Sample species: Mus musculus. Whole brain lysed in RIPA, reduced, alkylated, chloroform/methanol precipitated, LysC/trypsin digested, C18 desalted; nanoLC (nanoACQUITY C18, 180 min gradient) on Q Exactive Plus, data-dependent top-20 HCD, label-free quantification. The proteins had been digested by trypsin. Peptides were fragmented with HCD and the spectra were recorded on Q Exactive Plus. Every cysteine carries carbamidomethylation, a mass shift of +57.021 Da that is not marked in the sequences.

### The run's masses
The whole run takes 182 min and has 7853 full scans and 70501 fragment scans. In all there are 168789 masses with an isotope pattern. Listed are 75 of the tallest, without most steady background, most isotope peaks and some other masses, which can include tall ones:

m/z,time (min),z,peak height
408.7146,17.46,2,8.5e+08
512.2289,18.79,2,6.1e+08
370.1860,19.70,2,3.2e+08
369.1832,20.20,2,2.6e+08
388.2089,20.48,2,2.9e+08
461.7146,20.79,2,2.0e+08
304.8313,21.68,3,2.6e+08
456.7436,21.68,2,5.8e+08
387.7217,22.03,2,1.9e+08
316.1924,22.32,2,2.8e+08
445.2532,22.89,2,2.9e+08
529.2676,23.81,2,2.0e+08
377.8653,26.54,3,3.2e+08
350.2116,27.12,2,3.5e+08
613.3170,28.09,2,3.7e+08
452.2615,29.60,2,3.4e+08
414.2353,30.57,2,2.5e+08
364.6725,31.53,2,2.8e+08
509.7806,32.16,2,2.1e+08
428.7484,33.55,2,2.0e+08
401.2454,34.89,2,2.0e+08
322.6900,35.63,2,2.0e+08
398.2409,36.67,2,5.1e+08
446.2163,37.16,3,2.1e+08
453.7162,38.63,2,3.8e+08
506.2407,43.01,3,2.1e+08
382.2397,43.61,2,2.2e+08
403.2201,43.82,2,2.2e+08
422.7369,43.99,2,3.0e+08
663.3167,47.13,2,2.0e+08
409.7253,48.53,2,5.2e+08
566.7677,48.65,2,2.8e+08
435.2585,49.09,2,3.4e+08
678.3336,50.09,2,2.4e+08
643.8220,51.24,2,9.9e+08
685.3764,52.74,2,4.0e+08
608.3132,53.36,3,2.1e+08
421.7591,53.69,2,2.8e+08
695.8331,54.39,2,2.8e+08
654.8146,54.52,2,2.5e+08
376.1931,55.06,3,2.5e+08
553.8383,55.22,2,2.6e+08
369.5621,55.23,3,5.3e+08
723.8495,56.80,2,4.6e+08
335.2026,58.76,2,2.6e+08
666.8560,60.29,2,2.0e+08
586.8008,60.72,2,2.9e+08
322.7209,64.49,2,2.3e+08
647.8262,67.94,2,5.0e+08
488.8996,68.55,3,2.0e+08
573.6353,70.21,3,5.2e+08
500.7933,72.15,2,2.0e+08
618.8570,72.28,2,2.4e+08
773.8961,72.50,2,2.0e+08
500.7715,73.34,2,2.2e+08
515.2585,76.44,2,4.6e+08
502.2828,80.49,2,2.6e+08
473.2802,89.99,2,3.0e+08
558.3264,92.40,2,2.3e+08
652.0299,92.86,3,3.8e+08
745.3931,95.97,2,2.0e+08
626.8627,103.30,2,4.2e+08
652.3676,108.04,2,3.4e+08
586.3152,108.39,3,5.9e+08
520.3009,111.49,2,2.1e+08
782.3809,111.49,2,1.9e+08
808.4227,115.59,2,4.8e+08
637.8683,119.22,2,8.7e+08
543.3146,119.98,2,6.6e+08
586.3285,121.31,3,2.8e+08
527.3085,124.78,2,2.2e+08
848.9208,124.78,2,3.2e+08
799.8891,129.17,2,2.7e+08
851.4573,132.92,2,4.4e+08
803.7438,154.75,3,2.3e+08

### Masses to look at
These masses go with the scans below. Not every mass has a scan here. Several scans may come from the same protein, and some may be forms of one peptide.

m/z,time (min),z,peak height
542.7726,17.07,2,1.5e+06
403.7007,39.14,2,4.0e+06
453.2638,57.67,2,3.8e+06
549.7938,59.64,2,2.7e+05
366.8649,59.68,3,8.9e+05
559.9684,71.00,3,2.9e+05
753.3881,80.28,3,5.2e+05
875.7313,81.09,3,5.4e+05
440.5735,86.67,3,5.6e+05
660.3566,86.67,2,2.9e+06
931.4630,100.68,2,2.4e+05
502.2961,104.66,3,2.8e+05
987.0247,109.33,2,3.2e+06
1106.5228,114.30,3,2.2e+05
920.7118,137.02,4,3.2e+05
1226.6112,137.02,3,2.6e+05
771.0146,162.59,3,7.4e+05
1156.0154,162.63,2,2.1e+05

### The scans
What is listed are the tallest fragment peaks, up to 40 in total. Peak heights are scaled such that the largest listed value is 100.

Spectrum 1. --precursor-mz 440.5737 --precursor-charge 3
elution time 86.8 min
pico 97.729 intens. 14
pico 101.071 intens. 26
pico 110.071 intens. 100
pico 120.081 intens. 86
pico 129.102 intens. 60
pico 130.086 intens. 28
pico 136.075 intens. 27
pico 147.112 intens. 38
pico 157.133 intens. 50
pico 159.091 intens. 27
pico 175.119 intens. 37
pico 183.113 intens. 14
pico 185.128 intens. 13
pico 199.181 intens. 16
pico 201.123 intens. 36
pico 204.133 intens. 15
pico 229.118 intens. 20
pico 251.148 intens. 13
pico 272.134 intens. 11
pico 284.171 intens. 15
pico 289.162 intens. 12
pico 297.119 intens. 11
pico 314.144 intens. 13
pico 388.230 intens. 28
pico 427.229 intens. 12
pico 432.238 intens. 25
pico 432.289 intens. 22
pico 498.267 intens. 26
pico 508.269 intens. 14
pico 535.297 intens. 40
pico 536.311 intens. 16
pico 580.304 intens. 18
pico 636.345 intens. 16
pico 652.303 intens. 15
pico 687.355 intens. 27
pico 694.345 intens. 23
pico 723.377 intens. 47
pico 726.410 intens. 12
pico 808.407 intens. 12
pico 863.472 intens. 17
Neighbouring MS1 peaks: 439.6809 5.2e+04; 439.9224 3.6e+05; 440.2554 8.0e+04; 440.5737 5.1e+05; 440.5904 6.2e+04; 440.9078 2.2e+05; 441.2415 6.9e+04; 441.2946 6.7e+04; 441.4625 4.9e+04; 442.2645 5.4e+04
Suggested sequence: ALQNAVSTFVNR
Estimated probability: 0.99
From: Hepatocyte growth factor-regulated tyrosine kinase substrate (Hgs, Q99LI8)
Peak labels: 101.071 immonium Q, 120.081 immonium F, 157.133 a2, 175.119 y1, 185.128 b2, 272.134 y2-NH3, 289.162 y2, 314.144 internal-QNA, 388.230 y3, 427.229 b4, 498.267 b5, 535.297 y4, 580.304 b6-NH3, 636.345 y5, 723.377 y6

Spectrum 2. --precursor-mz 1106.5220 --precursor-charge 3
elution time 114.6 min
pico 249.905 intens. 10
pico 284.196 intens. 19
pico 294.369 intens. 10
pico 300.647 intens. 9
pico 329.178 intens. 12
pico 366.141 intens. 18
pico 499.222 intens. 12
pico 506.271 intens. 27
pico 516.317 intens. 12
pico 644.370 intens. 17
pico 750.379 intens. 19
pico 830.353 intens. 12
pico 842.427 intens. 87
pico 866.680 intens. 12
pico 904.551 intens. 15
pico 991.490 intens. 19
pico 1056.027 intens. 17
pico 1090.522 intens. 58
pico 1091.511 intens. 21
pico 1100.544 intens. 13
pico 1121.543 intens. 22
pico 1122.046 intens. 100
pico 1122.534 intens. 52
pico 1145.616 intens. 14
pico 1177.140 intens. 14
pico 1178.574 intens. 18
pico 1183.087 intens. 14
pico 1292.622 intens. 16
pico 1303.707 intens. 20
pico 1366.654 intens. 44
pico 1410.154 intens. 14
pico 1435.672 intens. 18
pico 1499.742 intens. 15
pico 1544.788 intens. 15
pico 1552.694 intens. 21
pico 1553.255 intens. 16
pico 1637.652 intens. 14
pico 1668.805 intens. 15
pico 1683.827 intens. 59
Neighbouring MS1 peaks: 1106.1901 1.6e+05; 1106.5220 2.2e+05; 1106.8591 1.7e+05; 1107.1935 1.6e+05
Suggested sequence: NVGNNSFN[Deamidated]DIMEANLPSPSPKPTPSSDMTVR
Estimated probability: 0.40
Not ruled out: NVGNNSFNDIMEANLPSPSPKPTPSSDMTVR selected as M+1 [0.20]; NVGNNSFNDIMEAN[Deamidated]LPSPSPKPTPSSDMTVR [0.10]
From: Arf-GAP with SH3 domain, ANK repeat and PH domain-containing protein 1 (Asap1, Q9QWY8), if the peptide is right
Peak labels (best match): 499.222 b5, 506.271 y4, 750.379 y14++, 830.353 b8-H2O, 842.427 y16++, 991.490 y19++, 1056.027 y20++, 1090.522 y10, 1121.543 y21++, 1366.654 y25++, 1410.154 y26++, 1499.742 y14, 1552.694 y29++, 1683.827 y16

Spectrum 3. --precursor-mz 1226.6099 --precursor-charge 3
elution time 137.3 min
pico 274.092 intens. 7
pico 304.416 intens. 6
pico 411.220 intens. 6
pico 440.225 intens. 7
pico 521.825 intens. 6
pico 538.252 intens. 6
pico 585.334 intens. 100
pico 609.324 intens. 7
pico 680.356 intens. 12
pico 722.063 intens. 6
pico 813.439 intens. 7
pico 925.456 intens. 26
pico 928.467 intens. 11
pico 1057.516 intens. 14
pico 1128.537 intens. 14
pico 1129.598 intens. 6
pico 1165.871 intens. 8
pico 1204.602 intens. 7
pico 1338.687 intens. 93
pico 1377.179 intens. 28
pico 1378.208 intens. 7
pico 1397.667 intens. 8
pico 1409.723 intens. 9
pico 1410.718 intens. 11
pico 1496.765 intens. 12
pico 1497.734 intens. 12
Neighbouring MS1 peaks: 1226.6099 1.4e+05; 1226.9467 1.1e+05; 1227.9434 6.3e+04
Suggested sequence: AEPTPLASSAPPAGSLYSSPVNSSAPLAEDIDPELAR
Estimated probability: 0.90
From: Hepatocyte growth factor-regulated tyrosine kinase substrate (Hgs, Q99LI8)
Peak labels: 411.220 internal-PLAE, 585.334 y5, 609.324 b6, 680.356 b7, 813.439 y7, 925.456 b10, 928.467 y8, 1057.516 y9, 1128.537 y10, 1338.687 y12, 1377.179 y27++, 1409.723 y13, 1410.718 y13 iso1, 1496.765 y14

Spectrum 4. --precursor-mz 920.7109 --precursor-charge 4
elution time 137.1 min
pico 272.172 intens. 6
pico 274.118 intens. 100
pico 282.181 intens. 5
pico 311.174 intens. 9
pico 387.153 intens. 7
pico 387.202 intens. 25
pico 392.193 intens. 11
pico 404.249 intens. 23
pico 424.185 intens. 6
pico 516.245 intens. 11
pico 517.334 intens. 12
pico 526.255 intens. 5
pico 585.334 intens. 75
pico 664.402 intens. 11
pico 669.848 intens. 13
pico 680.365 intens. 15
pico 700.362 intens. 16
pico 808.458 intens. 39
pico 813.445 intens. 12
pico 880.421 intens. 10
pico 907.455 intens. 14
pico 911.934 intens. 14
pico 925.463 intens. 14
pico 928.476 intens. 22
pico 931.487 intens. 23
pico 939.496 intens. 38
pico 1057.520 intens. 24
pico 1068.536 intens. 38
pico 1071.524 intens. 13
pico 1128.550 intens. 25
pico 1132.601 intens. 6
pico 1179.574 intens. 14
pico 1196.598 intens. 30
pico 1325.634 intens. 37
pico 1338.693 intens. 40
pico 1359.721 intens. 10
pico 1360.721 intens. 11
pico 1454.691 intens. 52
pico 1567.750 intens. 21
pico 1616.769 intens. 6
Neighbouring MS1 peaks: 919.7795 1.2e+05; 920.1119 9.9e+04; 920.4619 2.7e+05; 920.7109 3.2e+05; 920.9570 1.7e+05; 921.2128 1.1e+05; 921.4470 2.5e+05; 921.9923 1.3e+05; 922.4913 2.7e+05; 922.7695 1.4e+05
Suggested sequence: AEPTPLASSAPPAGSLYSSPVNSSAPLAEDIDPELAR selected as M+2
Estimated probability: 0.85
Not ruled out: AEPTPLASSAPPAGSLYSSPVN[Deamidated]SSAPLAEDIDPELAR selected as M+1 [0.05]
The 1 Da shift has two readings: isotope or deamidation.
From: Hepatocyte growth factor-regulated tyrosine kinase substrate (Hgs, Q99LI8)
Peak labels (best match): 282.181 internal-PLA, 311.174 internal-PVN, 526.255 internal-PLAED, 585.334 y5, 669.848 y12++, 680.365 b7, 700.362 y6, 813.445 y7, 907.455 b10-H2O, 925.463 b10, 928.476 y8, 1057.520 y9, 1128.550 y10, 1338.693 y12

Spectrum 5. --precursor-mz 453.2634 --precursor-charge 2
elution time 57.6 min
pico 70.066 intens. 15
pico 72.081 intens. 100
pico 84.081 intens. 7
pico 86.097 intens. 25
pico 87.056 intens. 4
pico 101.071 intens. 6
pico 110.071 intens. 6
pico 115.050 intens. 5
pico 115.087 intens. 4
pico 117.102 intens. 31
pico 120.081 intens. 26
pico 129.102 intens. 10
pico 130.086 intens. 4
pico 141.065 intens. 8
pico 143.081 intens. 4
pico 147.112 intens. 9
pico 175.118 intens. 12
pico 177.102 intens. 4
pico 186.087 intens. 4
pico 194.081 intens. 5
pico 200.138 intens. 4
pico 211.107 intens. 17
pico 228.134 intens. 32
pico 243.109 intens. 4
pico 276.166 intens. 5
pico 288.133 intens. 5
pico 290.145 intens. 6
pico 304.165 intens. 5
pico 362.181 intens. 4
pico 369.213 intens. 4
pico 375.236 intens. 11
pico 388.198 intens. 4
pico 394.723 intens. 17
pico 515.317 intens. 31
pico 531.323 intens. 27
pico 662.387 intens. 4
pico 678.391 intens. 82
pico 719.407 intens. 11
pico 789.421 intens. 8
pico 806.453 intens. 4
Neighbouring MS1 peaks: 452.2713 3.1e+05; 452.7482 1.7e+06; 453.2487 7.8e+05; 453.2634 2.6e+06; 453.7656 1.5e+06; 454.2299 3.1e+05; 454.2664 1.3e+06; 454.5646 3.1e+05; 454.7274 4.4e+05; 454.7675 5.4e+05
Suggested sequence: VQFGVVTR
Estimated probability: 0.99
From: Hepatocyte growth factor-regulated tyrosine kinase substrate (Hgs, Q99LI8)
Peak labels: 72.081 immonium V, 101.071 immonium Q, 120.081 immonium F, 175.118 y1, 200.138 a2, 211.107 b2-NH3, 228.134 b2, 276.166 y2, 304.165 internal-FGV, 375.236 y3, 394.723 y7-H2O++, 531.323 y5, 678.391 y6, 789.421 y7-NH3, 806.453 y7
Likely also present: GGAGFPTGLK (2+), giving 115.050 b2, 147.112 y1, 186.087 b3, 243.109 b4, 515.317 y5, 662.387 y6, 719.407 y7

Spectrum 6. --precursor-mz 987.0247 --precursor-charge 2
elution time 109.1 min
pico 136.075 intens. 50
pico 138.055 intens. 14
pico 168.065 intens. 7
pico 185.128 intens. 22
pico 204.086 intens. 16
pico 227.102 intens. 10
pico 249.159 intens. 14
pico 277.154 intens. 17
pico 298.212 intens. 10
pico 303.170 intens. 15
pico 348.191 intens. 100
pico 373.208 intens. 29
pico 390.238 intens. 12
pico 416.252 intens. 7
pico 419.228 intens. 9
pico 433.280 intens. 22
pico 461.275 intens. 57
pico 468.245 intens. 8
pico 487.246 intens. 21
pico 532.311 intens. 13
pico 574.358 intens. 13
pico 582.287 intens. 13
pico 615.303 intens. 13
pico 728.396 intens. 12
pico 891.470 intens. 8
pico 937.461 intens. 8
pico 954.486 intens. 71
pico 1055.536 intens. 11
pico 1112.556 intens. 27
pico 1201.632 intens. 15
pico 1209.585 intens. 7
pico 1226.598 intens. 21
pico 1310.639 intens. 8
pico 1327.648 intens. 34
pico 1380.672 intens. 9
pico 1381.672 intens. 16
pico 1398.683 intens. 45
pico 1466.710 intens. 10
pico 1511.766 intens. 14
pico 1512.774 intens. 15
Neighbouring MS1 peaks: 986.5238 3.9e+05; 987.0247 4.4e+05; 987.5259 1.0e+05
Suggested sequence: no confident match

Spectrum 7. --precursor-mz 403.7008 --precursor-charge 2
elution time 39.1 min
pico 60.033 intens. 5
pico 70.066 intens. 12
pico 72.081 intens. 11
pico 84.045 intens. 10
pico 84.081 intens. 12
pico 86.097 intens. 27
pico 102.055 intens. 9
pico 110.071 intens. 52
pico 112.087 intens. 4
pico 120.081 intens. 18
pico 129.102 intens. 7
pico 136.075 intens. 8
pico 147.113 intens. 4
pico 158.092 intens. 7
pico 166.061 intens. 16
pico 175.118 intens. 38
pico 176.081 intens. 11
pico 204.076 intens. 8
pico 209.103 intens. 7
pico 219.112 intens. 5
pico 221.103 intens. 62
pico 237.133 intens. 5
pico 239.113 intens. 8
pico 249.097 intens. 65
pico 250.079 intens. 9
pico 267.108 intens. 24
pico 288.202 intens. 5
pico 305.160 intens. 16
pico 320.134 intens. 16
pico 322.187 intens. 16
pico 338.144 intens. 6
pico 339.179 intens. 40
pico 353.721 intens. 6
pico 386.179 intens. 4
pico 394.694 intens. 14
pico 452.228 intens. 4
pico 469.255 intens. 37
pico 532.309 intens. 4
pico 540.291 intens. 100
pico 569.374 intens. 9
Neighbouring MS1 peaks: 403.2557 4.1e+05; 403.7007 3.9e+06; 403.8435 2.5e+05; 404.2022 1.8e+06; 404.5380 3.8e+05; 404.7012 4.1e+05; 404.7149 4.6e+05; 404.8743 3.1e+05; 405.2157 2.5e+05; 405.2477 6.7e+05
Suggested sequence: EHAKQHG
Estimated probability: 0.80
From: Arf-GAP with SH3 domain, ANK repeat and PH domain-containing protein 1 (Asap1, Q9QWY8), if the peptide is right
Peak labels: 84.045 immonium E-H2O, 84.081 immonium K-NH3, 102.055 a1, 110.071 immonium H, 209.103 internal-HA, 239.113 a2, 249.097 b2-H2O, 267.108 b2, 320.134 b3-H2O, 338.144 b3, 339.179 y6++, 394.694 parent-H2O++, 452.228 y4-NH3, 469.255 y4, 540.291 y5

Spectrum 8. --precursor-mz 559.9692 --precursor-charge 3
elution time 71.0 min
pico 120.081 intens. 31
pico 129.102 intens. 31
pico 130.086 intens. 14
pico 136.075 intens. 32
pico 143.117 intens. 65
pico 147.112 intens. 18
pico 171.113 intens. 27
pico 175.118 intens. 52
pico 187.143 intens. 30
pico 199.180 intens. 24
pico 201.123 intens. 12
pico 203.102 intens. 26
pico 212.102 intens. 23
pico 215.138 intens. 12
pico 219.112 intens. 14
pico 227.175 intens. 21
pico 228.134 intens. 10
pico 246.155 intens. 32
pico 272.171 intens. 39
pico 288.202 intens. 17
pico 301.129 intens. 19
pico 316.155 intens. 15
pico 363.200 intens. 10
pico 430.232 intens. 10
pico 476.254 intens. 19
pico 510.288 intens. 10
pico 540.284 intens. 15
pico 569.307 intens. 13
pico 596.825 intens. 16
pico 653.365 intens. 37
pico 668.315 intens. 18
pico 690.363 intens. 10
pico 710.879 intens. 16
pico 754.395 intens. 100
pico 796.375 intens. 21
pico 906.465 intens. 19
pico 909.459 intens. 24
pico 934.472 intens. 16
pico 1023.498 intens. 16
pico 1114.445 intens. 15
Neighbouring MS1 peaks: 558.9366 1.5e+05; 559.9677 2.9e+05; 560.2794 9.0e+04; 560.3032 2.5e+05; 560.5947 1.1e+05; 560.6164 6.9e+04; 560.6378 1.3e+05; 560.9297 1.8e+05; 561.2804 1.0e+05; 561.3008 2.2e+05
Suggested sequence: AVSDLLQPERPPEAR
Estimated probability: 0.99
From: Tuberin (Tsc2, Q61037)
Peak labels: 143.117 a2, 171.113 b2, 175.118 y1, 199.180 internal-LL-CO, 227.175 internal-LL, 246.155 y2, 476.254 y8++, 540.284 y9++, 569.307 y5, 596.825 y10++, 653.365 y11++, 710.879 y12++, 754.395 y13++, 934.472 y8-NH3

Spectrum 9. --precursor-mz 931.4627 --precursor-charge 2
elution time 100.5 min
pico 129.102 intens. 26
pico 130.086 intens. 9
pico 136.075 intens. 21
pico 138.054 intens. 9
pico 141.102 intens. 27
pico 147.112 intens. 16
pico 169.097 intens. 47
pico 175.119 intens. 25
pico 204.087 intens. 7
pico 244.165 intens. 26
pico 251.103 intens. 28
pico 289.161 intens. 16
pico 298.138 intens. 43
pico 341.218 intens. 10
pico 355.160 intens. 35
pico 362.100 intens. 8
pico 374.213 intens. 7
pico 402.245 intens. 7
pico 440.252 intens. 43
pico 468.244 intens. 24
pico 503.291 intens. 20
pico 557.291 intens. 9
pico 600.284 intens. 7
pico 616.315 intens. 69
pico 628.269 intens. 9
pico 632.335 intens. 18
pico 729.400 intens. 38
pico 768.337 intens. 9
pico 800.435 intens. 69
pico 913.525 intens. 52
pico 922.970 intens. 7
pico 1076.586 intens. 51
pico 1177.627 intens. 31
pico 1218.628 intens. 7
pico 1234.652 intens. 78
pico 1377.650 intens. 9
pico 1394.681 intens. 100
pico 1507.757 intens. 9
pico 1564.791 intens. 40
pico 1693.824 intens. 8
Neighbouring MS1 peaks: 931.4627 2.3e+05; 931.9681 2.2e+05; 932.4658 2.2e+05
Suggested sequence: PAEGLCGTYLALGANGAAR
Estimated probability: 0.99
From: Glutathione hydrolase 7 (Ggt7, Q99JP7)
Peak labels: 136.075 immonium Y, 141.102 a2, 169.097 b2, 175.119 y1, 298.138 b3, 355.160 b4, 374.213 y4, 440.252 a5, 468.244 b5, 616.315 y7, 628.269 b6, 729.400 y8, 768.337 b8-H2O, 800.435 y9, 913.525 y10, 1076.586 y11, 1177.627 y12, 1234.652 y13, 1377.650 y14-NH3, 1394.681 y14, 1507.757 y15, 1564.791 y16, 1693.824 y17

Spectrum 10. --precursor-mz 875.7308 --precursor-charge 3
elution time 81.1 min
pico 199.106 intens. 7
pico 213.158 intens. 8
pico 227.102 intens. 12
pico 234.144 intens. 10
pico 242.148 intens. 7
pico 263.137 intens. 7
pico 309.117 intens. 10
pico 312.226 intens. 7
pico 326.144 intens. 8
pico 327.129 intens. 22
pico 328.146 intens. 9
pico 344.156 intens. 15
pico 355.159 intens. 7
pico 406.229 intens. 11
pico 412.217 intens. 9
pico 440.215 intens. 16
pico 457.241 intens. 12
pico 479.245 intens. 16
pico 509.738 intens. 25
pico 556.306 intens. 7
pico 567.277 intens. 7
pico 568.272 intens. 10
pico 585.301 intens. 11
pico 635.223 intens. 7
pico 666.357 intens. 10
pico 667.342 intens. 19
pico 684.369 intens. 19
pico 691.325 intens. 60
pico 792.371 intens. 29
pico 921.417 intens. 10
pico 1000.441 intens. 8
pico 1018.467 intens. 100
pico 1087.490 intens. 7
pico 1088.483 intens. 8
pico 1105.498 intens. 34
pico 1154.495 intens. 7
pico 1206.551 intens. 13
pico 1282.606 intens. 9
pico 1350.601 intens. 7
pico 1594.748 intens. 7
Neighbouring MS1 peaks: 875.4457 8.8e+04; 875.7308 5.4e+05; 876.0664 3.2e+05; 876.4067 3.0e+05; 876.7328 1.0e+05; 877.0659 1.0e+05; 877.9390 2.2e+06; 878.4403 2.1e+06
Suggested sequence: QSQIQVFEDGADTTSPETPDSSASK
Estimated probability: 0.99
From: Dynactin subunit 1 (Dctn1, O08788)
Peak labels: 199.106 internal-TP, 227.102 internal-PE, 234.144 y2, 242.148 internal-QI, 326.144 b3-H2O, 327.129 b3-NH3, 344.156 b3, 440.215 b4-NH3, 457.241 b4, 479.245 y5, 509.738 y10++, 568.272 b5-NH3, 585.301 b5, 666.357 b6-H2O, 667.342 b6-NH3, 684.369 b6, 691.325 y7, 792.371 y8, 921.417 y9, 1018.467 y10, 1087.490 y11-H2O, 1088.483 y11-NH3, 1105.498 y11, 1206.551 y12

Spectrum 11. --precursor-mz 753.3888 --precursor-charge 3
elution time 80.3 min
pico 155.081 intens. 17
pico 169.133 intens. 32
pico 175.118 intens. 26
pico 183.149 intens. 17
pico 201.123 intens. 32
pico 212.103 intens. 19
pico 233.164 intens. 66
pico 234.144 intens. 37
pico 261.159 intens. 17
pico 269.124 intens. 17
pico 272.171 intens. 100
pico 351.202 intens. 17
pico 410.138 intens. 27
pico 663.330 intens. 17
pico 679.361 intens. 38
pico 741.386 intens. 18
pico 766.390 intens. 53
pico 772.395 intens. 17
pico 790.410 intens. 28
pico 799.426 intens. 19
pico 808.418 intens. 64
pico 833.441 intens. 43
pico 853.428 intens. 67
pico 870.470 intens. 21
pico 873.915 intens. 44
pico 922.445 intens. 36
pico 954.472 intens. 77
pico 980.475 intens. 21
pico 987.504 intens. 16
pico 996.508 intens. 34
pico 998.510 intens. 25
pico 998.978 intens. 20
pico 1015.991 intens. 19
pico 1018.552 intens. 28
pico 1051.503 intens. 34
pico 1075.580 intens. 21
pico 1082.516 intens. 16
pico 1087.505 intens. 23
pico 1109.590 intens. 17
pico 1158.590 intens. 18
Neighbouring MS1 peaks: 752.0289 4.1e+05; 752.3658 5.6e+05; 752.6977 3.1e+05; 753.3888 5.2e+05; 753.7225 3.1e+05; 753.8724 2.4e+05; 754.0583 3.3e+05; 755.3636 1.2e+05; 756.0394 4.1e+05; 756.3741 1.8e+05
Suggested sequence: GPTGPPSTLPLGTQTSSGSSTLSK
Estimated probability: 0.90
From: Arf-GAP with SH3 domain, ANK repeat and PH domain-containing protein 1 (Asap1, Q9QWY8)
Peak labels: 155.081 b2, 234.144 y2, 679.361 y7, 766.390 y8, 790.410 b9-H2O, 808.418 b9, 853.428 y9, 954.472 y10, 1018.552 b11, 1075.580 b12

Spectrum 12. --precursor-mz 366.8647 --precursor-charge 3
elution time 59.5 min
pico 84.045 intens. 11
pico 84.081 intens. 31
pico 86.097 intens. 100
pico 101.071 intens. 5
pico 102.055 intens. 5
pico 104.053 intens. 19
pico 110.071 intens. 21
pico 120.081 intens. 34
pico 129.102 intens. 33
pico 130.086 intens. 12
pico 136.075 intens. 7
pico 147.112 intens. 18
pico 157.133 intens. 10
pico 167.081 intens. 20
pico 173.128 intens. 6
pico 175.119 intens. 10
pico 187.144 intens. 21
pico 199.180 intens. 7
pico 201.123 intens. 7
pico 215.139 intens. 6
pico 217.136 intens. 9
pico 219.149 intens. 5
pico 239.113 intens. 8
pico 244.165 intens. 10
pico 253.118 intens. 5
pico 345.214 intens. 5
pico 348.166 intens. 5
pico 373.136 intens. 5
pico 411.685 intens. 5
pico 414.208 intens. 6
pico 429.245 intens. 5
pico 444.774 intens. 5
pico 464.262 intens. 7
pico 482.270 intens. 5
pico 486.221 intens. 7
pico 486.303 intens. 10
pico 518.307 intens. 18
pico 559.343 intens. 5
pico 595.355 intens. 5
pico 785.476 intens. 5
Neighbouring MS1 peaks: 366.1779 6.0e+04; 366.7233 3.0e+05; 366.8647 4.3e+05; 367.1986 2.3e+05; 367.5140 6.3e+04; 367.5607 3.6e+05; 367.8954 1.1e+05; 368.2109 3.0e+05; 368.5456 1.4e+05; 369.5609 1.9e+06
Suggested sequence: QMMLIHTPK
Estimated probability: 0.99
From: ATP synthase F(0) complex subunit a (Mtatp6, P00848)
Peak labels: 84.045 immonium Q-NH3, 84.081 immonium K-NH3, 86.097 immonium L/I, 101.071 a1, 104.053 immonium M, 110.071 immonium H, 129.102 y1-H2O, 130.086 y1-NH3, 147.112 y1, 239.113 internal-HT, 244.165 y2, 345.214 y3, 373.136 b3-H2O, 464.262 y4-H2O, 482.270 y4, 486.221 b4-H2O, 595.355 y5

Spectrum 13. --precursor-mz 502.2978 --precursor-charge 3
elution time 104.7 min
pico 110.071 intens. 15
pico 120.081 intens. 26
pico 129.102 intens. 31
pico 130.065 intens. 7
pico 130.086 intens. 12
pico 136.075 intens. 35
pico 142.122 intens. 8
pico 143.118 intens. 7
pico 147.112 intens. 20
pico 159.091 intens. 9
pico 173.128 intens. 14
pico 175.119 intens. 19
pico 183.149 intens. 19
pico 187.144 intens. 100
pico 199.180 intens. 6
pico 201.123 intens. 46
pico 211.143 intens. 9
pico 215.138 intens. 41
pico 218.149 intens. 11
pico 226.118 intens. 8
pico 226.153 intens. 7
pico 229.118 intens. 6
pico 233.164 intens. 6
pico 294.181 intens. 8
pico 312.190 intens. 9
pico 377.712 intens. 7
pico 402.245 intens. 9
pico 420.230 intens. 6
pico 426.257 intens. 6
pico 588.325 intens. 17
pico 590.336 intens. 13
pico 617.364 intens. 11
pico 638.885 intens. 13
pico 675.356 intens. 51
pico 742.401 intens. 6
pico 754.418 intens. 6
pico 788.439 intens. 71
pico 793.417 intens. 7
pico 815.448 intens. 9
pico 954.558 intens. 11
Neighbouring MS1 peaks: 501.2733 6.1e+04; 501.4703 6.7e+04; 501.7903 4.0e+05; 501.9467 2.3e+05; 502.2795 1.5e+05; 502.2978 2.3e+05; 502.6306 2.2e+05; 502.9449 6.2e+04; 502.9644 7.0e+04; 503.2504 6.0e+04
Suggested sequence: DLPPKPQLGDLLAK
Estimated probability: 0.90
From: Arf-GAP with SH3 domain, ANK repeat and PH domain-containing protein 1 (Asap1, Q9QWY8)
Peak labels: 129.102 y1-H2O, 130.086 y1-NH3, 147.112 y1, 201.123 a2, 218.149 y2, 229.118 b2, 426.257 y12+++, 638.885 y12++, 954.558 y9

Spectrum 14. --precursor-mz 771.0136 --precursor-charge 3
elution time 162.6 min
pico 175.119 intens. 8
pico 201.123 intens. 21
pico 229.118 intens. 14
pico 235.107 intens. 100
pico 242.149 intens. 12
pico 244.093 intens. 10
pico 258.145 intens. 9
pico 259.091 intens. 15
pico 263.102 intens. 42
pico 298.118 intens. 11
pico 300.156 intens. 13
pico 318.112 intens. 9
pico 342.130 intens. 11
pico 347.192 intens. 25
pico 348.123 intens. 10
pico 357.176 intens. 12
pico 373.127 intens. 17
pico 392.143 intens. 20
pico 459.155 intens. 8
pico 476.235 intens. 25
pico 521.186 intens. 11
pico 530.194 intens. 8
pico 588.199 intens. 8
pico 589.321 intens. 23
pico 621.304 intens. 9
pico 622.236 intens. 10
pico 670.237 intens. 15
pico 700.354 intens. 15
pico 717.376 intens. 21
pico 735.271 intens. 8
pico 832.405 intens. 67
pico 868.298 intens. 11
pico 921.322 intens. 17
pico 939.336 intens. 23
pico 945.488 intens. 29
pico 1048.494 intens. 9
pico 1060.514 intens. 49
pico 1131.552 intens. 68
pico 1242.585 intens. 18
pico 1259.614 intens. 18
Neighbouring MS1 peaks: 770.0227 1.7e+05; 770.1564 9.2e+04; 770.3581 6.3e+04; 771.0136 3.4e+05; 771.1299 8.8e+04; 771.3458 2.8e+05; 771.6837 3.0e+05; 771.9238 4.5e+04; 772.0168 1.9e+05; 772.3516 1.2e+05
Suggested sequence: DFEETMDALQADIDQLEAEK
Estimated probability: 0.99
From: Dynactin subunit 1 (Dctn1, O08788)
Peak labels: 201.123 internal-DI-CO, 229.118 internal-DI, 235.107 a2, 242.149 internal-LQ, 244.093 internal-DQ, 258.145 y2-H2O, 259.091 internal-EE, 263.102 b2, 300.156 internal-DAL, 318.112 internal-MDA, 347.192 y3, 348.123 internal-TMD, 357.176 internal-IDQ, 392.143 b3, 476.235 y4, 521.186 b4, 589.321 y5, 621.304 y11-H2O++, 622.236 b5, 700.354 y6-NH3, 717.376 y6, 735.271 b6-H2O, 832.405 y7, 868.298 b7, 921.322 b8-H2O, 939.336 b8, 945.488 y8, 1060.514 y9, 1131.552 y10, 1242.585 y11-NH3, 1259.614 y11

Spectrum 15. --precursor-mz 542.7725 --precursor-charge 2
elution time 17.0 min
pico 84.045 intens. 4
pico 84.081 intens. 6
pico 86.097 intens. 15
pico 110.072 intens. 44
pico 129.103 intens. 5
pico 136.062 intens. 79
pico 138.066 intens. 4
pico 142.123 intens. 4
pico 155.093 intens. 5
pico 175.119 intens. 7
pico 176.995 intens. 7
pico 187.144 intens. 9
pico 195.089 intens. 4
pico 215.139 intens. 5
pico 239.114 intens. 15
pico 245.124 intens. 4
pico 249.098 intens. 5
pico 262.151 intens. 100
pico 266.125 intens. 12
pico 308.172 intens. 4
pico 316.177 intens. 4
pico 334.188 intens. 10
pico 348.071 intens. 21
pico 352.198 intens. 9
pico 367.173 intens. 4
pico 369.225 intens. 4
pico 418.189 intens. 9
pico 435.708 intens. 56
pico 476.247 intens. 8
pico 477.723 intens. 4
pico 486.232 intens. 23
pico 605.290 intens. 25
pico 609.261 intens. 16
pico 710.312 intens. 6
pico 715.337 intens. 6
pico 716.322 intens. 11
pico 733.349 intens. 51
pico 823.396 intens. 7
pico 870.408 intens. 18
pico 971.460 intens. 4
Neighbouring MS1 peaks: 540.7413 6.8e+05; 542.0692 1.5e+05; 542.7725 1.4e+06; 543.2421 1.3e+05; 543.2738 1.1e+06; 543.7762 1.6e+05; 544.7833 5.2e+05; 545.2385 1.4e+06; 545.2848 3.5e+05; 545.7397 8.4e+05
Suggested sequence: ITHQEVDSR
Estimated probability: 0.99
From: Histone-lysine N-methyltransferase SETD7 (Setd7, Q8VHL1)
Peak labels: 84.045 immonium E-H2O, 86.097 immonium L/I, 110.072 immonium H, 175.119 y1, 187.144 a2, 215.139 b2, 239.114 internal-TH, 245.124 y2-NH3, 262.151 y2, 266.125 internal-HQ, 334.188 b3-H2O, 352.198 b3, 367.173 internal-THQ, 435.708 y7++, 476.247 y4, 477.723 y8-NH3++, 486.232 y8++, 605.290 y5, 715.337 y6-H2O, 716.322 y6-NH3, 733.349 y6, 823.396 b7, 870.408 y7, 971.460 y8

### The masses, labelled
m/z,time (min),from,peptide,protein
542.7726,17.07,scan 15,ITHQEVDSR,Setd7
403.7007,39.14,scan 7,EHAKQHG (uncertain),"Asap1, if the peptide is right"
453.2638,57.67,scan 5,VQFGVVTR,Hgs
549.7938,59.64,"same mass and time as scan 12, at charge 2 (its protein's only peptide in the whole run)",QMMLIHTPK,Mtatp6 (rests on one peptide)
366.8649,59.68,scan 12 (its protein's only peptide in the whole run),QMMLIHTPK,Mtatp6 (rests on one peptide)
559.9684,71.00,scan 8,AVSDLLQPERPPEAR,Tsc2
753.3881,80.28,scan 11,GPTGPPSTLPLGTQTSSGSSTLSK,Asap1
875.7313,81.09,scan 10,QSQIQVFEDGADTTSPETPDSSASK,Dctn1
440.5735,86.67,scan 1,ALQNAVSTFVNR,Hgs
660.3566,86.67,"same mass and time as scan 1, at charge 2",ALQNAVSTFVNR,Hgs
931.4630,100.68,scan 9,PAEGLCGTYLALGANGAAR,Ggt7
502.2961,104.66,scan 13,DLPPKPQLGDLLAK,Asap1
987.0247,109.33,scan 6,unknown,-
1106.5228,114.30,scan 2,NVGNNSFN[Deamidated]DIMEANLPSPSPKPTPSSDMTVR (only a guess),"Asap1, if the peptide is right"
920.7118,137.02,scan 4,AEPTPLASSAPPAGSLYSSPVNSSAPLAEDIDPELAR selected as M+2,Hgs
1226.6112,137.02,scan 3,AEPTPLASSAPPAGSLYSSPVNSSAPLAEDIDPELAR,Hgs
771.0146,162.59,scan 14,DFEETMDALQADIDQLEAEK,Dctn1
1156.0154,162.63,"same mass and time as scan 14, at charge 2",DFEETMDALQADIDQLEAEK,Dctn1

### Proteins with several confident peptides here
- Scans 1, 3, 4 and 5: 3 peptides of Hepatocyte growth factor-regulated tyrosine kinase substrate (Hgs, Q99LI8). These scans cover residues 171-178, 292-328 and 409-420 of its 775 residues.
- Scans 10 and 14: 2 peptides of Dynactin subunit 1 (Dctn1, O08788). These scans cover residues 91-115 and 1011-1030 of its 1281 residues.
- Scans 11 and 13: 2 peptides of Arf-GAP with SH3 domain, ANK repeat and PH domain-containing protein 1 (Asap1, Q9QWY8). These scans cover residues 816-839 and 1006-1019 of its 1147 residues. Scans 2 and 7 may belong here too.